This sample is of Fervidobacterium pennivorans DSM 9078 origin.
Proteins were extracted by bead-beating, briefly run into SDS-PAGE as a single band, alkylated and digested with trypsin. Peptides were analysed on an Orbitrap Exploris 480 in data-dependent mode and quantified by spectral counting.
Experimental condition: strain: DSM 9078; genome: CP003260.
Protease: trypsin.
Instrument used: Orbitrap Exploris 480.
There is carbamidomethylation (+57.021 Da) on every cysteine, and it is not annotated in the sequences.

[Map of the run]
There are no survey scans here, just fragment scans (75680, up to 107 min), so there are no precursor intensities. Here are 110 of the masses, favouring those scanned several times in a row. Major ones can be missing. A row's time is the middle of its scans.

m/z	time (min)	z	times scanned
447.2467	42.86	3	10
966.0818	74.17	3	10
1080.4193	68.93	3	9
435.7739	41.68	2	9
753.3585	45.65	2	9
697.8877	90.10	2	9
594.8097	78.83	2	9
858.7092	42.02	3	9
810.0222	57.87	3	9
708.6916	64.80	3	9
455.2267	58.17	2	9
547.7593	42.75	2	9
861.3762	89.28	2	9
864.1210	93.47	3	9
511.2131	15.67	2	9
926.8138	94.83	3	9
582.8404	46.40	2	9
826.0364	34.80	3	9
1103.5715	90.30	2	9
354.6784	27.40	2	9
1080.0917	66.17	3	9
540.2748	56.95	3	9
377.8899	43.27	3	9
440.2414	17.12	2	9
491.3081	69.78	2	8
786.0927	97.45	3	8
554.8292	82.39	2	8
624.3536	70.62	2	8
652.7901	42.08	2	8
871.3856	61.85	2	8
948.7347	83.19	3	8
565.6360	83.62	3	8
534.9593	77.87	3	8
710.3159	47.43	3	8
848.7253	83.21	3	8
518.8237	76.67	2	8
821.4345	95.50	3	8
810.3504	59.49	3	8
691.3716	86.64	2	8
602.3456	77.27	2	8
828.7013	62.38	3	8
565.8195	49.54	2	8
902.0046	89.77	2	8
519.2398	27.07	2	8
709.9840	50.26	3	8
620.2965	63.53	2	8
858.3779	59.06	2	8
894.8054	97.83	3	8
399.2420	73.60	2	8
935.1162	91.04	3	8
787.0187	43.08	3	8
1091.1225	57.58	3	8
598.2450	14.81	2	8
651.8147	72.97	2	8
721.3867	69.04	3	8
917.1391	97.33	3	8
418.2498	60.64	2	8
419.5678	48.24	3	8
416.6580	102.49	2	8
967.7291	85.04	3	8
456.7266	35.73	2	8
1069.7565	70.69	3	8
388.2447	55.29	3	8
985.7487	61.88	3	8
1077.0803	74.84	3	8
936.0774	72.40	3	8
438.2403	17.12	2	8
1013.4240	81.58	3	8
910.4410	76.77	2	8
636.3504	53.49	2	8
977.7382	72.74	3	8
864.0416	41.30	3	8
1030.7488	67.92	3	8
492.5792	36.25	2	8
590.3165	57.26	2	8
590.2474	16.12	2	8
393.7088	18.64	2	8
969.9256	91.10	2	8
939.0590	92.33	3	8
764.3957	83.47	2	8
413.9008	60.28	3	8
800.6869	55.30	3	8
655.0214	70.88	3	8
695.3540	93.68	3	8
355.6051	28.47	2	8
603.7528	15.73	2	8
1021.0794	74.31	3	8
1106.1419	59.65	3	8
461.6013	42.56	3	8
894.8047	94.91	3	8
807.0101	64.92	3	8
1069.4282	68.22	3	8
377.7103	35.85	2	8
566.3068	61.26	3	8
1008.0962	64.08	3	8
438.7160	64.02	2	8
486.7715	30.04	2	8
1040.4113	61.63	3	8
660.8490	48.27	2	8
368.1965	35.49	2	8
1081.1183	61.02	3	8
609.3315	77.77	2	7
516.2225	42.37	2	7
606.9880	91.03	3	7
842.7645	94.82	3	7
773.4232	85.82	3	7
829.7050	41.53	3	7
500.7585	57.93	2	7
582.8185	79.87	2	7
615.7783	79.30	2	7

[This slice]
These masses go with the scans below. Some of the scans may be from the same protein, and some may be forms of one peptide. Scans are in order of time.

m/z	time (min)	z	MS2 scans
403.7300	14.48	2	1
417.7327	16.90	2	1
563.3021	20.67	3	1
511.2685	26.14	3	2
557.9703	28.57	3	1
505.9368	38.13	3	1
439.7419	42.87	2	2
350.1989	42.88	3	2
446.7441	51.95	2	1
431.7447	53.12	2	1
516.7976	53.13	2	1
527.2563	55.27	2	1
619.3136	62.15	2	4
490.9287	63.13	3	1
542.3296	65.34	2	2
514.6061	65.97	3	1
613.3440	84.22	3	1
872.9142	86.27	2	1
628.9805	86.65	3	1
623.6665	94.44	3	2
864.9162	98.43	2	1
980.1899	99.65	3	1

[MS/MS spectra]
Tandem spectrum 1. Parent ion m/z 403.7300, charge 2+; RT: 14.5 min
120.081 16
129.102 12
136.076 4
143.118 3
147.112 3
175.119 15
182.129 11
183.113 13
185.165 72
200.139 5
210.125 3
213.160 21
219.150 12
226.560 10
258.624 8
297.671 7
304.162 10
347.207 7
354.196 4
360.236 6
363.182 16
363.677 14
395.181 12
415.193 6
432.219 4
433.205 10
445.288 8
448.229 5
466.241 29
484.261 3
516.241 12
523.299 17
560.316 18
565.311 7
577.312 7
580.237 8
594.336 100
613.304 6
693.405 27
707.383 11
Leading candidate: VFDAARK, confident
Annotation:
120.081 16 imm. F
129.102 12 y1-H2O
136.076 4 ?
143.118 3 ?
147.112 3 y1
175.119 15 ?
182.129 11 ?
183.113 13 ?
185.165 72 ?
200.139 5 ?
210.125 3 ?
213.160 21 ?
219.150 12 a2
226.560 10 ?
258.624 8 ?
297.671 7 ?
304.162 10 ?
347.207 7 ?
354.196 4 y6 2+
360.236 6 ?
363.182 16 ?
363.677 14 ?
395.181 12 ?
415.193 6 b4-H2O
432.219 4 ?
433.205 10 b4
445.288 8 y4
448.229 5 ?
466.241 29 ?
484.261 3 ?
516.241 12 ?
523.299 17 ?
560.316 18 y5
565.311 7 ?
577.312 7 ?
580.237 8 ?
594.336 100 ?
613.304 6 ?
693.405 27 ?
707.383 11 y6

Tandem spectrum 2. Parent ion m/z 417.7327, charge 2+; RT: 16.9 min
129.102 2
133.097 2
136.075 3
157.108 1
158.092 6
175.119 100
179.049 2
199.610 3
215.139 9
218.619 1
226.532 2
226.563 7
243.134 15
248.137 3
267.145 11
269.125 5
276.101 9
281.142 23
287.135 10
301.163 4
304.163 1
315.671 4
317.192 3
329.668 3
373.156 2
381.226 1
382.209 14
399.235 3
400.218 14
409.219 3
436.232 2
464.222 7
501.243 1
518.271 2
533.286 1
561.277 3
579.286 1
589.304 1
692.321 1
Leading candidate: RVFDAAR, probable
Annotation:
129.102 2 ?
133.097 2 ?
136.075 3 ?
157.108 1 y1-H2O
158.092 6 y1-NH3
175.119 100 y1
179.049 2 ?
199.610 3 ?
215.139 9 ?
218.619 1 ?
226.532 2 ?
226.563 7 ?
243.134 15 ?
248.137 3 ?
267.145 11 ?
269.125 5 ?
276.101 9 ?
281.142 23 y5-H2O 2+
287.135 10 ?
301.163 4 ?
304.163 1 ?
315.671 4 ?
317.192 3 y3
329.668 3 ?
373.156 2 ?
381.226 1 ?
382.209 14 ?
399.235 3 ?
400.218 14 ?
409.219 3 p-NH3 2+
436.232 2 ?
464.222 7 ?
501.243 1 b4-NH3
518.271 2 b4
533.286 1 ?
561.277 3 y5-H2O
579.286 1 y5
589.304 1 b5
692.321 1 ?

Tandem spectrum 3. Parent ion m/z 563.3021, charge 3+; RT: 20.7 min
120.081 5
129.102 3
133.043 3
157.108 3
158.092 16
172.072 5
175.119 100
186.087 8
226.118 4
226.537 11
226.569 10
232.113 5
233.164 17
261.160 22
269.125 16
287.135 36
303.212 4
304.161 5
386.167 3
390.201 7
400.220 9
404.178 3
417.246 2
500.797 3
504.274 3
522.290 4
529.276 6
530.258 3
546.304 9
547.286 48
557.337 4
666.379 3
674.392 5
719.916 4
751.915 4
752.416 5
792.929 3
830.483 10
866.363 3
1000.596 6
Leading candidate: NAGNAM[Oxidation]LGIGVGKGEKR, confident
Annotation:
120.081 5 ?
129.102 3 ?
133.043 3 ?
157.108 3 y1-H2O
158.092 16 a2
172.072 5 ?
175.119 100 y1
186.087 8 b2
226.118 4 ?
226.537 11 ?
226.569 10 ?
232.113 5 ?
233.164 17 ?
261.160 22 ?
269.125 16 ?
287.135 36 ?
303.212 4 y2
304.161 5 ?
386.167 3 ?
390.201 7 ?
400.220 9 ?
404.178 3 ?
417.246 2 ?
500.797 3 y10 2+
504.274 3 ?
522.290 4 ?
529.276 6 ?
530.258 3 ?
546.304 9 ?
547.286 48 ?
557.337 4 y11 2+
666.379 3 y13 2+
674.392 5 y6
719.916 4 ?
751.915 4 y15 2+
752.416 5 y15 2+ isotope
792.929 3 ?
830.483 10 y8
866.363 3 ?
1000.596 6 y10

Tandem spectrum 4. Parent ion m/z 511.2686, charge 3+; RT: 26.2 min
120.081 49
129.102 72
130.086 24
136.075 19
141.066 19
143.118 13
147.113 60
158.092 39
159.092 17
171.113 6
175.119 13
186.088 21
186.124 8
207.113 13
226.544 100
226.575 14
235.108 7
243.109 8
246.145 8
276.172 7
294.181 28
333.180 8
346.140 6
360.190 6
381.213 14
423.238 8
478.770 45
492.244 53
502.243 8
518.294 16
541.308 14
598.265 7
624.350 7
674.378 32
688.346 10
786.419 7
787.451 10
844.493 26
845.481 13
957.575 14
Against scan 3, the neutral mass is about 156.10 Da lighter. The peaks in common include that scan's b2. Moved by the same mass: that scan's y2 to 147.113 (y1 here), y6 to 518.294 (y5 here), y8 to 674.378 (y7 here), y10 to 844.493 (y9 here).
Leading candidate: NAGNAM[Oxidation]LGIGVGKGEK, confident
Annotation:
120.081 49 ?
129.102 72 y1-H2O
130.086 24 y1-NH3
136.075 19 ?
141.066 19 ?
143.118 13 ?
147.113 60 y1
158.092 39 a2
159.092 17 ?
171.113 6 ?
175.119 13 ?
186.088 21 b2
186.124 8 ?
207.113 13 ?
226.544 100 ?
226.575 14 ?
235.108 7 ?
243.109 8 b3
246.145 8 ?
276.172 7 ?
294.181 28 ?
333.180 8 y3
346.140 6 ?
360.190 6 ?
381.213 14 ?
423.238 8 ?
478.770 45 ?
492.244 53 ?
502.243 8 ?
518.294 16 y5
541.308 14 ?
598.265 7 ?
624.350 7 ?
674.378 32 y7
688.346 10 ?
786.419 7 ?
787.451 10 ?
844.493 26 y9
845.481 13 ?
957.575 14 y10

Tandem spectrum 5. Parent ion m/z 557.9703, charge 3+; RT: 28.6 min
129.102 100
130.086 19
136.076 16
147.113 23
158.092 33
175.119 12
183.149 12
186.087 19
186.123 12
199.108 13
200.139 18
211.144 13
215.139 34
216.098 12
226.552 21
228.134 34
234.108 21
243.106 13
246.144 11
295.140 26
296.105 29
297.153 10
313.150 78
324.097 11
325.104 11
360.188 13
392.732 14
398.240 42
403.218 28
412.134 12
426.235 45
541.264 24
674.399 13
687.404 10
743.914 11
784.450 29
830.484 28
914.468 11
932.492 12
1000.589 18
Compared with scan 3, the neutral mass is about 16.00 Da lighter. The peaks in common include scan 3's b2, y1, y6, y8 and y10. Shifted by that mass, divided by the ion's charge: that scan's y15 2+ to 743.914.
Leading candidate: NAGNAMLGIGVGKGEKR, probable
Annotation:
129.102 100 ?
130.086 19 ?
136.076 16 ?
147.113 23 ?
158.092 33 a2
175.119 12 y1
183.149 12 ?
186.087 19 b2
186.123 12 ?
199.108 13 ?
200.139 18 ?
211.144 13 ?
215.139 34 ?
216.098 12 ?
226.552 21 ?
228.134 34 ?
234.108 21 ?
243.106 13 b3
246.144 11 ?
295.140 26 ?
296.105 29 ?
297.153 10 ?
313.150 78 ?
324.097 11 ?
325.104 11 ?
360.188 13 ?
392.732 14 ?
398.240 42 ?
403.218 28 ?
412.134 12 ?
426.235 45 ?
541.264 24 ?
674.399 13 y6
687.404 10 ?
743.914 11 y15 2+
784.450 29 ?
830.484 28 y8
914.468 11 ?
932.492 12 ?
1000.589 18 y10

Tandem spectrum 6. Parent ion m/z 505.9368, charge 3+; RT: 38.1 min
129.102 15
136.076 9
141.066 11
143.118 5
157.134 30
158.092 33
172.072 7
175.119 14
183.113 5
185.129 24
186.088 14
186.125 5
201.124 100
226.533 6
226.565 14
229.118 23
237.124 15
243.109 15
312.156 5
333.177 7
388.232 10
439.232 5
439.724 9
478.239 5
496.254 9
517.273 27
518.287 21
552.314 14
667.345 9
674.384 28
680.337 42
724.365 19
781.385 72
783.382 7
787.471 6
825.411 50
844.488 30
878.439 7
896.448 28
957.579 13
Relative to scan 4, the neutral mass is about 16.00 Da lighter. Recurring here: scan 4's b2, b3, y3, y5, y7, y9 and y10.
Leading candidate: NAGNAMLGIGVGKGEK, confident
Annotation:
129.102 15 y1-H2O
136.076 9 ?
141.066 11 ?
143.118 5 ?
157.134 30 ?
158.092 33 a2
172.072 7 ?
175.119 14 ?
183.113 5 ?
185.129 24 ?
186.088 14 b2
186.125 5 ?
201.124 100 ?
226.533 6 ?
226.565 14 ?
229.118 23 ?
237.124 15 ?
243.109 15 b3
312.156 5 ?
333.177 7 y3
388.232 10 ?
439.232 5 ?
439.724 9 ?
478.239 5 ?
496.254 9 ?
517.273 27 ?
518.287 21 y5
552.314 14 ?
667.345 9 ?
674.384 28 y7
680.337 42 ?
724.365 19 ?
781.385 72 ?
783.382 7 ?
787.471 6 y8
825.411 50 ?
844.488 30 y9
878.439 7 ?
896.448 28 ?
957.579 13 y10

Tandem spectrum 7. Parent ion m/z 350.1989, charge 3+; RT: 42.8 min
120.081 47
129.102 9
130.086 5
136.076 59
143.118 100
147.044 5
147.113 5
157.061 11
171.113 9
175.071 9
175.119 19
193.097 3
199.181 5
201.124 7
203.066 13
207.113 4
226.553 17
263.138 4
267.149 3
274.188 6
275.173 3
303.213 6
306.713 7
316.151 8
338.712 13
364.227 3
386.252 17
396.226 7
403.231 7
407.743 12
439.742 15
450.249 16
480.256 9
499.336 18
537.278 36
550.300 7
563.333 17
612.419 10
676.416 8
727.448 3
Leading candidate: GISDLIM[Oxidation]KR, confident
Annotation:
120.081 47 ?
129.102 9 ?
130.086 5 ?
136.076 59 ?
143.118 100 a2
147.044 5 ?
147.113 5 ?
157.061 11 ?
171.113 9 b2
175.071 9 ?
175.119 19 y1
193.097 3 ?
199.181 5 ?
201.124 7 ?
203.066 13 ?
207.113 4 ?
226.553 17 ?
263.138 4 ?
267.149 3 ?
274.188 6 ?
275.173 3 ?
303.213 6 y2
306.713 7 y5-CH4SO 2+
316.151 8 int(ISD)
338.712 13 y5 2+
364.227 3 y6-CH4SO 2+
386.252 17 y3-CH4SO
396.226 7 y6 2+
403.231 7 ?
407.743 12 y7-CH4SO 2+
439.742 15 y7 2+
450.249 16 y3
480.256 9 ?
499.336 18 y4-CH4SO
537.278 36 ?
550.300 7 ?
563.333 17 y4
612.419 10 y5-CH4SO
676.416 8 y5
727.448 3 y6-CH4SO

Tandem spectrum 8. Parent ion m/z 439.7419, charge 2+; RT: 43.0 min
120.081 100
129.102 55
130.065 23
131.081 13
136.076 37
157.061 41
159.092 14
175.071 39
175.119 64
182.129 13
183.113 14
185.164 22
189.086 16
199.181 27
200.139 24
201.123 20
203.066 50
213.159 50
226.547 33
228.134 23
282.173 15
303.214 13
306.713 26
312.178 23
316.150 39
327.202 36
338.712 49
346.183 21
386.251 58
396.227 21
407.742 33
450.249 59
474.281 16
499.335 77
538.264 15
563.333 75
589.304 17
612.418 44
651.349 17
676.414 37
Compared with scan 7, the neutral mass is about 170.11 Da lighter. Recurring here: that scan's y1, y2, y3, y4, y5, y5 2+ and y6 2+.
Leading candidate: SDLIM[Oxidation]KR, confident
Annotation:
120.081 100 ?
129.102 55 ?
130.065 23 ?
131.081 13 ?
136.076 37 ?
157.061 41 ?
159.092 14 ?
175.071 39 a2
175.119 64 y1
182.129 13 ?
183.113 14 ?
185.164 22 ?
189.086 16 ?
199.181 27 ?
200.139 24 ?
201.123 20 ?
203.066 50 b2
213.159 50 ?
226.547 33 ?
228.134 23 ?
282.173 15 y4 2+
303.214 13 y2
306.713 26 y5-CH4SO 2+
312.178 23 ?
316.150 39 b3
327.202 36 ?
338.712 49 y5 2+
346.183 21 ?
386.251 58 y3-CH4SO
396.227 21 y6 2+
407.742 33 p-CH4SO 2+
450.249 59 y3
474.281 16 ?
499.335 77 y4-CH4SO
538.264 15 ?
563.333 75 y4
589.304 17 ?
612.418 44 y5-CH4SO
651.349 17 ?
676.414 37 y5

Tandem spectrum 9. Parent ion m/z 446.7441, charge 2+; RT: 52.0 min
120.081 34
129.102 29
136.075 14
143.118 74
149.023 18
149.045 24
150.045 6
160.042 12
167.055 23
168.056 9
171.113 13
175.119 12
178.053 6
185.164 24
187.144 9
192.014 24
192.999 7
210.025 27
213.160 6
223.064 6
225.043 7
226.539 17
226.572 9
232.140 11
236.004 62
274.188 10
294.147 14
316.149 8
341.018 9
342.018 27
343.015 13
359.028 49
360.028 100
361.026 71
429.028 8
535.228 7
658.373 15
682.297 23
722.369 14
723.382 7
Leading candidate: GISDLIM[Oxidation]K, probable
Annotation:
120.081 34 ?
129.102 29 y1-H2O
136.075 14 ?
143.118 74 a2
149.023 18 ?
149.045 24 ?
150.045 6 ?
160.042 12 ?
167.055 23 ?
168.056 9 ?
171.113 13 b2
175.119 12 ?
178.053 6 ?
185.164 24 ?
187.144 9 ?
192.014 24 ?
192.999 7 ?
210.025 27 ?
213.160 6 ?
223.064 6 ?
225.043 7 ?
226.539 17 ?
226.572 9 ?
232.140 11 ?
236.004 62 ?
274.188 10 ?
294.147 14 y2
316.149 8 ?
341.018 9 ?
342.018 27 ?
343.015 13 ?
359.028 49 ?
360.028 100 ?
361.026 71 ?
429.028 8 ?
535.228 7 ?
658.373 15 y6-CH4SO
682.297 23 ?
722.369 14 y6
723.382 7 ?

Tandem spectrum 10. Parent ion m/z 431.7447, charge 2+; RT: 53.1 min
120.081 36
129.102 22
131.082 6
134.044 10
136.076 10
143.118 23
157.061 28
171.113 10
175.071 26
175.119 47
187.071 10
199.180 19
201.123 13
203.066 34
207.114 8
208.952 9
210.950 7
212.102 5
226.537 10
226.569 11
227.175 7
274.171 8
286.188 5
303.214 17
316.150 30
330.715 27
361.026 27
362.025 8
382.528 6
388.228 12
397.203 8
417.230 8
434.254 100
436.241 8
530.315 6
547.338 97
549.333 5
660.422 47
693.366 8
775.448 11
Relative to scan 8, this peptide measures about 15.99 Da lighter. The peaks in common include scan 8's b2, b3, y1 and y2. Moved by the same mass, divided by the ion's charge: scan 8's y3 to 434.254, y4 to 547.338, y4 2+ to 274.171, y5 to 660.422, y5 2+ to 330.715.
Leading candidate: SDLIMKR, confident
Annotation:
120.081 36 ?
129.102 22 ?
131.082 6 ?
134.044 10 ?
136.076 10 ?
143.118 23 ?
157.061 28 ?
171.113 10 ?
175.071 26 a2
175.119 47 y1
187.071 10 ?
199.180 19 int(LI-CO)
201.123 13 ?
203.066 34 b2
207.114 8 ?
208.952 9 ?
210.950 7 ?
212.102 5 ?
226.537 10 ?
226.569 11 ?
227.175 7 int(LI)
274.171 8 y4 2+
286.188 5 y2-NH3
303.214 17 y2
316.150 30 b3
330.715 27 y5 2+
361.026 27 ?
362.025 8 ?
382.528 6 ?
388.228 12 y6 2+
397.203 8 ?
417.230 8 y3-NH3
434.254 100 y3
436.241 8 ?
530.315 6 y4-NH3
547.338 97 y4
549.333 5 ?
660.422 47 y5
693.366 8 ?
775.448 11 y6

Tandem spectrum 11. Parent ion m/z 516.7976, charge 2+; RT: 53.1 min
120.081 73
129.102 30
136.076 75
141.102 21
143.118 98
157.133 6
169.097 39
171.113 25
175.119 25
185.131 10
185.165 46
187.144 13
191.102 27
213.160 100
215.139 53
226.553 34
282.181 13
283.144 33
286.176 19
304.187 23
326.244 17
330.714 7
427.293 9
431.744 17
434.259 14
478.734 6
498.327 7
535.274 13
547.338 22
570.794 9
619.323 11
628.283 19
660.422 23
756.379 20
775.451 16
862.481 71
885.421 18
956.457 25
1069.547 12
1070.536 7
Compared with scan 7, this peptide measures about 15.99 Da lighter. Shared peaks include scan 7's b2 and y1. Shifted by that mass, divided by the ion's charge: scan 7's y4 to 547.338, y5 to 660.422, y5 2+ to 330.714, y7 2+ to 431.744.
Leading candidate: GISDLIMKR, confident
Annotation:
120.081 73 ?
129.102 30 ?
136.076 75 ?
141.102 21 ?
143.118 98 a2
157.133 6 ?
169.097 39 ?
171.113 25 b2
175.119 25 y1
185.131 10 ?
185.165 46 ?
187.144 13 ?
191.102 27 ?
213.160 100 ?
215.139 53 ?
226.553 34 ?
282.181 13 ?
283.144 33 ?
286.176 19 ?
304.187 23 ?
326.244 17 ?
330.714 7 y5 2+
427.293 9 ?
431.744 17 y7 2+
434.259 14 ?
478.734 6 ?
498.327 7 ?
535.274 13 ?
547.338 22 y4
570.794 9 ?
619.323 11 ?
628.283 19 ?
660.422 23 y5
756.379 20 ?
775.451 16 y6
862.481 71 y7
885.421 18 ?
956.457 25 ?
1069.547 12 ?
1070.536 7 ?

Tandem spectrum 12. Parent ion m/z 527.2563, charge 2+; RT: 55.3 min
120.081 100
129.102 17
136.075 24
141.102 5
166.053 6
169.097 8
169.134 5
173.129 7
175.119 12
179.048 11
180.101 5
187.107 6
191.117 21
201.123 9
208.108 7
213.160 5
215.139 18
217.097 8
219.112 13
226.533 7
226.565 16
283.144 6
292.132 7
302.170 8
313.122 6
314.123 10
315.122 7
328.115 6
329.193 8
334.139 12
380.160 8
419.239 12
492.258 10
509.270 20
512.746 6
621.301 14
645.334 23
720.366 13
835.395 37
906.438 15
Leading candidate: FADVESVMR, confident
Annotation:
120.081 100 imm. F
129.102 17 ?
136.075 24 ?
141.102 5 ?
166.053 6 ?
169.097 8 int(SV-H2O)
169.134 5 ?
173.129 7 ?
175.119 12 y1
179.048 11 ?
180.101 5 ?
187.107 6 int(SV)
191.117 21 a2
201.123 9 ?
208.108 7 ?
213.160 5 ?
215.139 18 ?
217.097 8 ?
219.112 13 b2
226.533 7 ?
226.565 16 ?
283.144 6 ?
292.132 7 ?
302.170 8 ?
313.122 6 ?
314.123 10 ?
315.122 7 ?
328.115 6 ?
329.193 8 ?
334.139 12 b3
380.160 8 ?
419.239 12 ?
492.258 10 y4
509.270 20 ?
512.746 6 ?
621.301 14 y5
645.334 23 ?
720.366 13 y6
835.395 37 y7
906.438 15 y8

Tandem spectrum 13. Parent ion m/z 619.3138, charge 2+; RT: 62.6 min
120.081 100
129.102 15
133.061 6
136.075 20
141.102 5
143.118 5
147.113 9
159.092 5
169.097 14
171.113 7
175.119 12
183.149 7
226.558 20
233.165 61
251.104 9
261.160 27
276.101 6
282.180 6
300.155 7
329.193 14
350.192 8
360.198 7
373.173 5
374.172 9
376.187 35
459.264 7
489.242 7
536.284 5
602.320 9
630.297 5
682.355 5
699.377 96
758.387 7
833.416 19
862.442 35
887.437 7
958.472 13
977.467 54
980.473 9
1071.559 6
Leading candidate: FLDYPIENAR, confident
Annotation:
120.081 100 imm. F
129.102 15 ?
133.061 6 ?
136.075 20 imm. Y
141.102 5 ?
143.118 5 ?
147.113 9 ?
159.092 5 ?
169.097 14 ?
171.113 7 ?
175.119 12 y1
183.149 7 ?
226.558 20 ?
233.165 61 a2
251.104 9 ?
261.160 27 b2
276.101 6 ?
282.180 6 ?
300.155 7 ?
329.193 14 ?
350.192 8 y6 2+
360.198 7 y3
373.173 5 ?
374.172 9 ?
376.187 35 b3
459.264 7 ?
489.242 7 y4
536.284 5 ?
602.320 9 y5
630.297 5 ?
682.355 5 y6-NH3
699.377 96 y6
758.387 7 ?
833.416 19 ?
862.442 35 y7
887.437 7 ?
958.472 13 ?
977.467 54 y8
980.473 9 ?
1071.559 6 ?

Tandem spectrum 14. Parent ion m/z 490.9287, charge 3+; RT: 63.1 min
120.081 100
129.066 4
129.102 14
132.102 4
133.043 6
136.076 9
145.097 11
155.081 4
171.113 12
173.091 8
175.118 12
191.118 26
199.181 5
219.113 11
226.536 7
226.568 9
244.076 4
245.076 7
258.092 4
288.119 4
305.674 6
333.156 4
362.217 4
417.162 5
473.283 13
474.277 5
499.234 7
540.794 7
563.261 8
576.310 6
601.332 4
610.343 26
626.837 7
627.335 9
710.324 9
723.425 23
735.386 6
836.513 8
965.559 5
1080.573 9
Leading candidate: FATADEILHQAVR, confident
Annotation:
120.081 100 imm. F
129.066 4 ?
129.102 14 ?
132.102 4 ?
133.043 6 ?
136.076 9 ?
145.097 11 int(AT-CO)
155.081 4 int(AT-H2O)
171.113 12 int(AV)
173.091 8 int(AT)
175.118 12 y1
191.118 26 a2
199.181 5 ?
219.113 11 b2
226.536 7 ?
226.568 9 ?
244.076 4 ?
245.076 7 int(DE)
258.092 4 ?
288.119 4 int(TAD)
305.674 6 y5 2+
333.156 4 ?
362.217 4 y6 2+
417.162 5 int(TADE)
473.283 13 y4
474.277 5 y8-H2O 2+
499.234 7 ?
540.794 7 y9 2+
563.261 8 ?
576.310 6 y10 2+
601.332 4 ?
610.343 26 y5
626.837 7 y11 2+
627.335 9 y11 2+ isotope
710.324 9 ?
723.425 23 y6
735.386 6 ?
836.513 8 y7
965.559 5 y8
1080.573 9 y9

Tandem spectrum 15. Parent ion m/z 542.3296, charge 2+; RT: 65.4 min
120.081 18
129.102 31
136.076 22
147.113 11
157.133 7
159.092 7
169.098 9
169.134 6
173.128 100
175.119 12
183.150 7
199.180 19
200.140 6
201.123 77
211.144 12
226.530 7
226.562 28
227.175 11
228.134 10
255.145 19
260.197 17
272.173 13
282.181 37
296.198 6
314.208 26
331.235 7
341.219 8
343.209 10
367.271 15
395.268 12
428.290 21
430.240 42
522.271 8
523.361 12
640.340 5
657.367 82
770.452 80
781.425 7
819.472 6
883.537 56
Leading candidate: SIILNISAPR, confident
Annotation:
120.081 18 ?
129.102 31 ?
136.076 22 ?
147.113 11 ?
157.133 7 ?
159.092 7 ?
169.098 9 int(AP)
169.134 6 ?
173.128 100 a2
175.119 12 y1
183.150 7 ?
199.180 19 int(II-CO)
200.140 6 int(LN-CO)
201.123 77 b2
211.144 12 ?
226.530 7 ?
226.562 28 ?
227.175 11 int(II)
228.134 10 int(LN)
255.145 19 y2-NH3
260.197 17 ?
272.173 13 y2
282.181 37 ?
296.198 6 b3-H2O
314.208 26 b3
331.235 7 ?
341.219 8 int(ILN)
343.209 10 y3
367.271 15 ?
395.268 12 ?
428.290 21 ?
430.240 42 y4
522.271 8 ?
523.361 12 ?
640.340 5 y6-NH3
657.367 82 y6
770.452 80 y7
781.425 7 ?
819.472 6 ?
883.537 56 y8

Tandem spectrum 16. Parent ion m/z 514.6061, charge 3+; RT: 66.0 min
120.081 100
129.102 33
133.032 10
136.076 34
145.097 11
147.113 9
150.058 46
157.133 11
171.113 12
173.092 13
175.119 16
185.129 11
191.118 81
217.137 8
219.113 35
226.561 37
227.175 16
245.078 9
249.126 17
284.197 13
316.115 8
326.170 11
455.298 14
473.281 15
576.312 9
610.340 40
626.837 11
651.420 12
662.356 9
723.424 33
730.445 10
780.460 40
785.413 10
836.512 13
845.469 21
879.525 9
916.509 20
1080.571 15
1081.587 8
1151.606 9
Compared with scan 14, the neutral mass is about 71.03 Da heavier. The peaks in common include scan 14's y1, y4, y5, y6, y7, y9, y10 2+ and y11 2+.
Leading candidate: AFATADEILHQAVR, confident
Annotation:
120.081 100 imm. F
129.102 33 ?
133.032 10 ?
136.076 34 ?
145.097 11 int(AT-CO)
147.113 9 ?
150.058 46 ?
157.133 11 ?
171.113 12 int(AV)
173.092 13 int(AT)
175.119 16 y1
185.129 11 ?
191.118 81 a2
217.137 8 ?
219.113 35 b2
226.561 37 ?
227.175 16 int(IL)
245.078 9 int(DE)
249.126 17 ?
284.197 13 ?
316.115 8 int(ADE)
326.170 11 ?
455.298 14 ?
473.281 15 y4
576.312 9 y10 2+
610.340 40 y5
626.837 11 y11 2+
651.420 12 ?
662.356 9 y12 2+
723.424 33 y6
730.445 10 ?
780.460 40 ?
785.413 10 ?
836.512 13 y7
845.469 21 ?
879.525 9 ?
916.509 20 ?
1080.571 15 y9
1081.587 8 ?
1151.606 9 y10

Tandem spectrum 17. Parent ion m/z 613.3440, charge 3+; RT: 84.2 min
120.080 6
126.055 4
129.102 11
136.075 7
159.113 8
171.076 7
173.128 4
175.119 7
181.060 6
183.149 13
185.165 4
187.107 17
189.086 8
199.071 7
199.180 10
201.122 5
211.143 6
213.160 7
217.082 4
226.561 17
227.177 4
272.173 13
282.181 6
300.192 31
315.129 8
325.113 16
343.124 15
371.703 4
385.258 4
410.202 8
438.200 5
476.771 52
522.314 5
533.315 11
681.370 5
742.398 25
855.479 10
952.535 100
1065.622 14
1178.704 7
Leading candidate: ESGSISVLLPIGYHLPR, confident
Annotation:
120.080 6 ?
126.055 4 ?
129.102 11 ?
136.075 7 imm. Y
159.113 8 int(SV-CO)
171.076 7 ?
173.128 4 int(SI-CO)
175.119 7 y1
181.060 6 ?
183.149 13 int(LP-CO)
185.165 4 int(VL-CO)
187.107 17 int(SV)
189.086 8 a2
199.071 7 b2-H2O
199.180 10 int(LL-CO)
201.122 5 int(SI)
211.143 6 int(LP)
213.160 7 int(VL)
217.082 4 b2
226.561 17 ?
227.177 4 int(LL)
272.173 13 y2
282.181 6 int(ISV-H2O)
300.192 31 int(ISV)
315.129 8 ?
325.113 16 ?
343.124 15 b4-H2O
371.703 4 y6 2+
385.258 4 y3
410.202 8 ?
438.200 5 ?
476.771 52 y8 2+
522.314 5 y4
533.315 11 y9 2+
681.370 5 int(PIGYHL)
742.398 25 y6
855.479 10 y7
952.535 100 y8
1065.622 14 y9
1178.704 7 y10

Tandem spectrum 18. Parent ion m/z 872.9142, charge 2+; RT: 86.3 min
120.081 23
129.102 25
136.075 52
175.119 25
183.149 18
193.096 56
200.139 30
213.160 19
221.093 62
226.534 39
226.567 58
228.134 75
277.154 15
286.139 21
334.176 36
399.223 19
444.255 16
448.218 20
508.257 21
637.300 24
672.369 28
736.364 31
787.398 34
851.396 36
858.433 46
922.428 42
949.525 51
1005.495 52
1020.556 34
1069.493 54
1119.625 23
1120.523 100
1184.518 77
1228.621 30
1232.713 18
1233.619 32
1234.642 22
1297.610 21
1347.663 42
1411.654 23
Leading candidate: GYINLDFADVESVM[Oxidation]R, confident
Annotation:
120.081 23 imm. F
129.102 25 ?
136.075 52 imm. Y
175.119 25 y1
183.149 18 ?
193.096 56 a2
200.139 30 int(IN-CO)
213.160 19 ?
221.093 62 b2
226.534 39 ?
226.567 58 ?
228.134 75 int(IN)
277.154 15 int(YI)
286.139 21 ?
334.176 36 b3
399.223 19 ?
444.255 16 y4-CH4SO
448.218 20 b4
508.257 21 y4
637.300 24 y5
672.369 28 y6-CH4SO
736.364 31 y6
787.398 34 y7-CH4SO
851.396 36 y7
858.433 46 y8-CH4SO
922.428 42 y8
949.525 51 ?
1005.495 52 y9-CH4SO
1020.556 34 ?
1069.493 54 y9
1119.625 23 ?
1120.523 100 y10-CH4SO
1184.518 77 y10
1228.621 30 ?
1232.713 18 ?
1233.619 32 y11-CH4SO
1234.642 22 ?
1297.610 21 y11
1347.663 42 y12-CH4SO
1411.654 23 y12
Likely also present: GLDLILVAPNAQPPVAR, charge 2, m/z 872.51; its peaks: b3 286.139, b4 399.223, y9 949.525, y10 1020.556, y11 1119.625, y12 1232.713

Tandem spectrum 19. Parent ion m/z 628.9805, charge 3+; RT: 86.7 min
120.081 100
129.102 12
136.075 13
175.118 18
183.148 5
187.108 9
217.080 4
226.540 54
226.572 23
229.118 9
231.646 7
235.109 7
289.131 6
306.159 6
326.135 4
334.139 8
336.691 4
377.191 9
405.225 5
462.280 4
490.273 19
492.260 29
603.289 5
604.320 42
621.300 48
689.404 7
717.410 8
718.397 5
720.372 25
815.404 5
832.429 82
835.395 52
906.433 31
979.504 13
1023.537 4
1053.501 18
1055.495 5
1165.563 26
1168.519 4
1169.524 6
Against scan 12, the neutral mass is about 831.42 Da heavier. The peaks in common include scan 12's y1, y4, y5, y6, y7 and y8. Shifted by that mass: that scan's b3 to 1165.563 (b10 here).
Leading candidate: RGYINLDFADVESVMR, confident
Annotation:
120.081 100 imm. F
129.102 12 ?
136.075 13 imm. Y
175.118 18 y1
183.148 5 ?
187.108 9 int(SV)
217.080 4 int(ES)
226.540 54 ?
226.572 23 ?
229.118 9 int(LD)
231.646 7 ?
235.109 7 ?
289.131 6 y2-NH3
306.159 6 y2
326.135 4 ?
334.139 8 int(DFA)
336.691 4 ?
377.191 9 b3
405.225 5 y3
462.280 4 a4
490.273 19 b4
492.260 29 y4
603.289 5 y5-H2O
604.320 42 b5
621.300 48 y5
689.404 7 a6
717.410 8 b6
718.397 5 ?
720.372 25 y6
815.404 5 b7-NH3
832.429 82 b7
835.395 52 y7
906.433 31 y8
979.504 13 b8
1023.537 4 ?
1053.501 18 y9
1055.495 5 ?
1165.563 26 b10
1168.519 4 y10
1169.524 6 ?

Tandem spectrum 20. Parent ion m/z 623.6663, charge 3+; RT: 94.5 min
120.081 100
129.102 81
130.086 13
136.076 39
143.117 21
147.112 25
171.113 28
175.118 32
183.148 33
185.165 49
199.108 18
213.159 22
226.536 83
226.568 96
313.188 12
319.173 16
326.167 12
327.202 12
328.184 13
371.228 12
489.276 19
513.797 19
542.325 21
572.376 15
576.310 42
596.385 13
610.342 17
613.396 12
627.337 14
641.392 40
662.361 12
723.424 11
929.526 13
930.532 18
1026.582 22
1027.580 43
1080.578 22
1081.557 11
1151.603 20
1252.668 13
Relative to scan 16, this peptide measures about 327.18 Da heavier. The peaks in common include that scan's y1, y5, y6, y9, y10, y10 2+ and y12 2+.
Leading candidate: IVDAFATADEILHQAVR, confident
Annotation:
120.081 100 imm. F
129.102 81 ?
130.086 13 ?
136.076 39 ?
143.117 21 ?
147.112 25 ?
171.113 28 ?
175.118 32 y1
183.148 33 ?
185.165 49 a2
199.108 18 ?
213.159 22 b2
226.536 83 ?
226.568 96 ?
313.188 12 ?
319.173 16 ?
326.167 12 ?
327.202 12 ?
328.184 13 b3
371.228 12 ?
489.276 19 ?
513.797 19 ?
542.325 21 ?
572.376 15 ?
576.310 42 y10 2+
596.385 13 ?
610.342 17 y5
613.396 12 ?
627.337 14 ?
641.392 40 ?
662.361 12 y12 2+
723.424 11 y6
929.526 13 ?
930.532 18 ?
1026.582 22 ?
1027.580 43 ?
1080.578 22 y9
1081.557 11 ?
1151.603 20 y10
1252.668 13 y11

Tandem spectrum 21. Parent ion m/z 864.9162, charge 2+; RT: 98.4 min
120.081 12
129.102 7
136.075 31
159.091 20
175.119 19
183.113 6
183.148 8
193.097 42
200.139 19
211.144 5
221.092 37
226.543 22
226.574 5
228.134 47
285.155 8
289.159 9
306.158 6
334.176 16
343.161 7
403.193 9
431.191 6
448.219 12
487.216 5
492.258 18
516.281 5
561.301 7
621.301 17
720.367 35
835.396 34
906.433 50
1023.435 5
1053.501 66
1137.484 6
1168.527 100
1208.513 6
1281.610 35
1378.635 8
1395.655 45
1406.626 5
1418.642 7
Relative to scan 18, this peptide measures about 16.00 Da lighter. The peaks in common include scan 18's b2, b3, b4 and y1. Shifted by that mass: scan 18's y4 to 492.258, y5 to 621.301, y6 to 720.367, y7 to 835.396, y8 to 906.433.
Leading candidate: GYINLDFADVESVMR, confident
Annotation:
120.081 12 imm. F
129.102 7 ?
136.075 31 imm. Y
159.091 20 ?
175.119 19 y1
183.113 6 ?
183.148 8 ?
193.097 42 a2
200.139 19 int(IN-CO)
211.144 5 ?
221.092 37 b2
226.543 22 ?
226.574 5 ?
228.134 47 int(IN)
285.155 8 ?
289.159 9 ?
306.158 6 y2
334.176 16 b3
343.161 7 int(NLD)
403.193 9 ?
431.191 6 b4-NH3
448.219 12 b4
487.216 5 ?
492.258 18 y4
516.281 5 ?
561.301 7 b5
621.301 17 y5
720.367 35 y6
835.396 34 y7
906.433 50 y8
1023.435 5 ?
1053.501 66 y9
1137.484 6 ?
1168.527 100 y10
1208.513 6 ?
1281.610 35 y11
1378.635 8 y12-NH3
1395.655 45 y12
1406.626 5 ?
1418.642 7 ?

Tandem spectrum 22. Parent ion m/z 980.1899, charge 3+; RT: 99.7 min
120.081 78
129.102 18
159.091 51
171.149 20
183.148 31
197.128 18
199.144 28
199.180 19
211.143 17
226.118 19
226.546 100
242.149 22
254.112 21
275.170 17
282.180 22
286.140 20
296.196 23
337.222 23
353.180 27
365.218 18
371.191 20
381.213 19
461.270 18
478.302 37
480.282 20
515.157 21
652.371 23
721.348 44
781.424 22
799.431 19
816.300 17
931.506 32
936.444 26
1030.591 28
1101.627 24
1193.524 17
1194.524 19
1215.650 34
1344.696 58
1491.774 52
Leading candidate: LLEQLSPSTTIVDAFATADEILHQAVR, possible
Annotation:
120.081 78 imm. F
129.102 18 ?
159.091 51 ?
171.149 20 ?
183.148 31 ?
197.128 18 ?
199.144 28 ?
199.180 19 a2
211.143 17 ?
226.118 19 ?
226.546 100 ?
242.149 22 ?
254.112 21 ?
275.170 17 ?
282.180 22 ?
286.140 20 ?
296.196 23 ?
337.222 23 ?
353.180 27 ?
365.218 18 ?
371.191 20 ?
381.213 19 ?
461.270 18 ?
478.302 37 ?
480.282 20 ?
515.157 21 ?
652.371 23 ?
721.348 44 ?
781.424 22 ?
799.431 19 ?
816.300 17 ?
931.506 32 ?
936.444 26 ?
1030.591 28 ?
1101.627 24 ?
1193.524 17 ?
1194.524 19 ?
1215.650 34 ?
1344.696 58 ?
1491.774 52 ?

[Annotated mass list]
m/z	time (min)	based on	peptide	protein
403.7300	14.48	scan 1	VFDAARK	ftsZ
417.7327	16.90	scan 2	RVFDAAR	ftsZ
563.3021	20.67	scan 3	NAGNAM[Oxidation]LGIGVGKGEKR	ftsZ
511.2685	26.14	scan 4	NAGNAM[Oxidation]LGIGVGKGEK	ftsZ
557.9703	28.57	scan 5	NAGNAMLGIGVGKGEKR	ftsZ
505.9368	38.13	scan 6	NAGNAMLGIGVGKGEK	ftsZ
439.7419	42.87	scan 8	SDLIM[Oxidation]KR	ftsZ
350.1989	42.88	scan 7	GISDLIM[Oxidation]KR	ftsZ
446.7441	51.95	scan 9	GISDLIM[Oxidation]K	ftsZ
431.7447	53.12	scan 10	SDLIMKR	ftsZ
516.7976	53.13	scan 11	GISDLIMKR	ftsZ
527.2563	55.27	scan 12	FADVESVMR	ftsZ
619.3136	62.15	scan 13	FLDYPIENAR	ftsZ
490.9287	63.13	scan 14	FATADEILHQAVR	ftsZ
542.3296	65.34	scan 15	SIILNISAPR	ftsZ
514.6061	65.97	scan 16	AFATADEILHQAVR	ftsZ
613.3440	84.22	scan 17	ESGSISVLLPIGYHLPR	DUF2194 domain-containing protein (H9UBY5)
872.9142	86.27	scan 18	GYINLDFADVESVM[Oxidation]R	ftsZ
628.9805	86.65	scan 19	RGYINLDFADVESVMR	ftsZ
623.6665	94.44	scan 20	IVDAFATADEILHQAVR	ftsZ
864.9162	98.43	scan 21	GYINLDFADVESVMR	ftsZ
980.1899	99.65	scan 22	LLEQLSPSTTIVDAFATADEILHQAVR (only a guess)	ftsZ, if the peptide is right

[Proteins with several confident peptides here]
- Scans 1, 2, 3, 4, 5, 6, 7, 8, 9, 10, 11, 12, 13, 14, 15, 16, 18, 19, 20 and 21: 15 peptides of Cell division protein FtsZ (ftsZ, H9UAH5). These scans cover residues 188-252 and 258-277 of its 353 residues. Scan 22 may belong here too.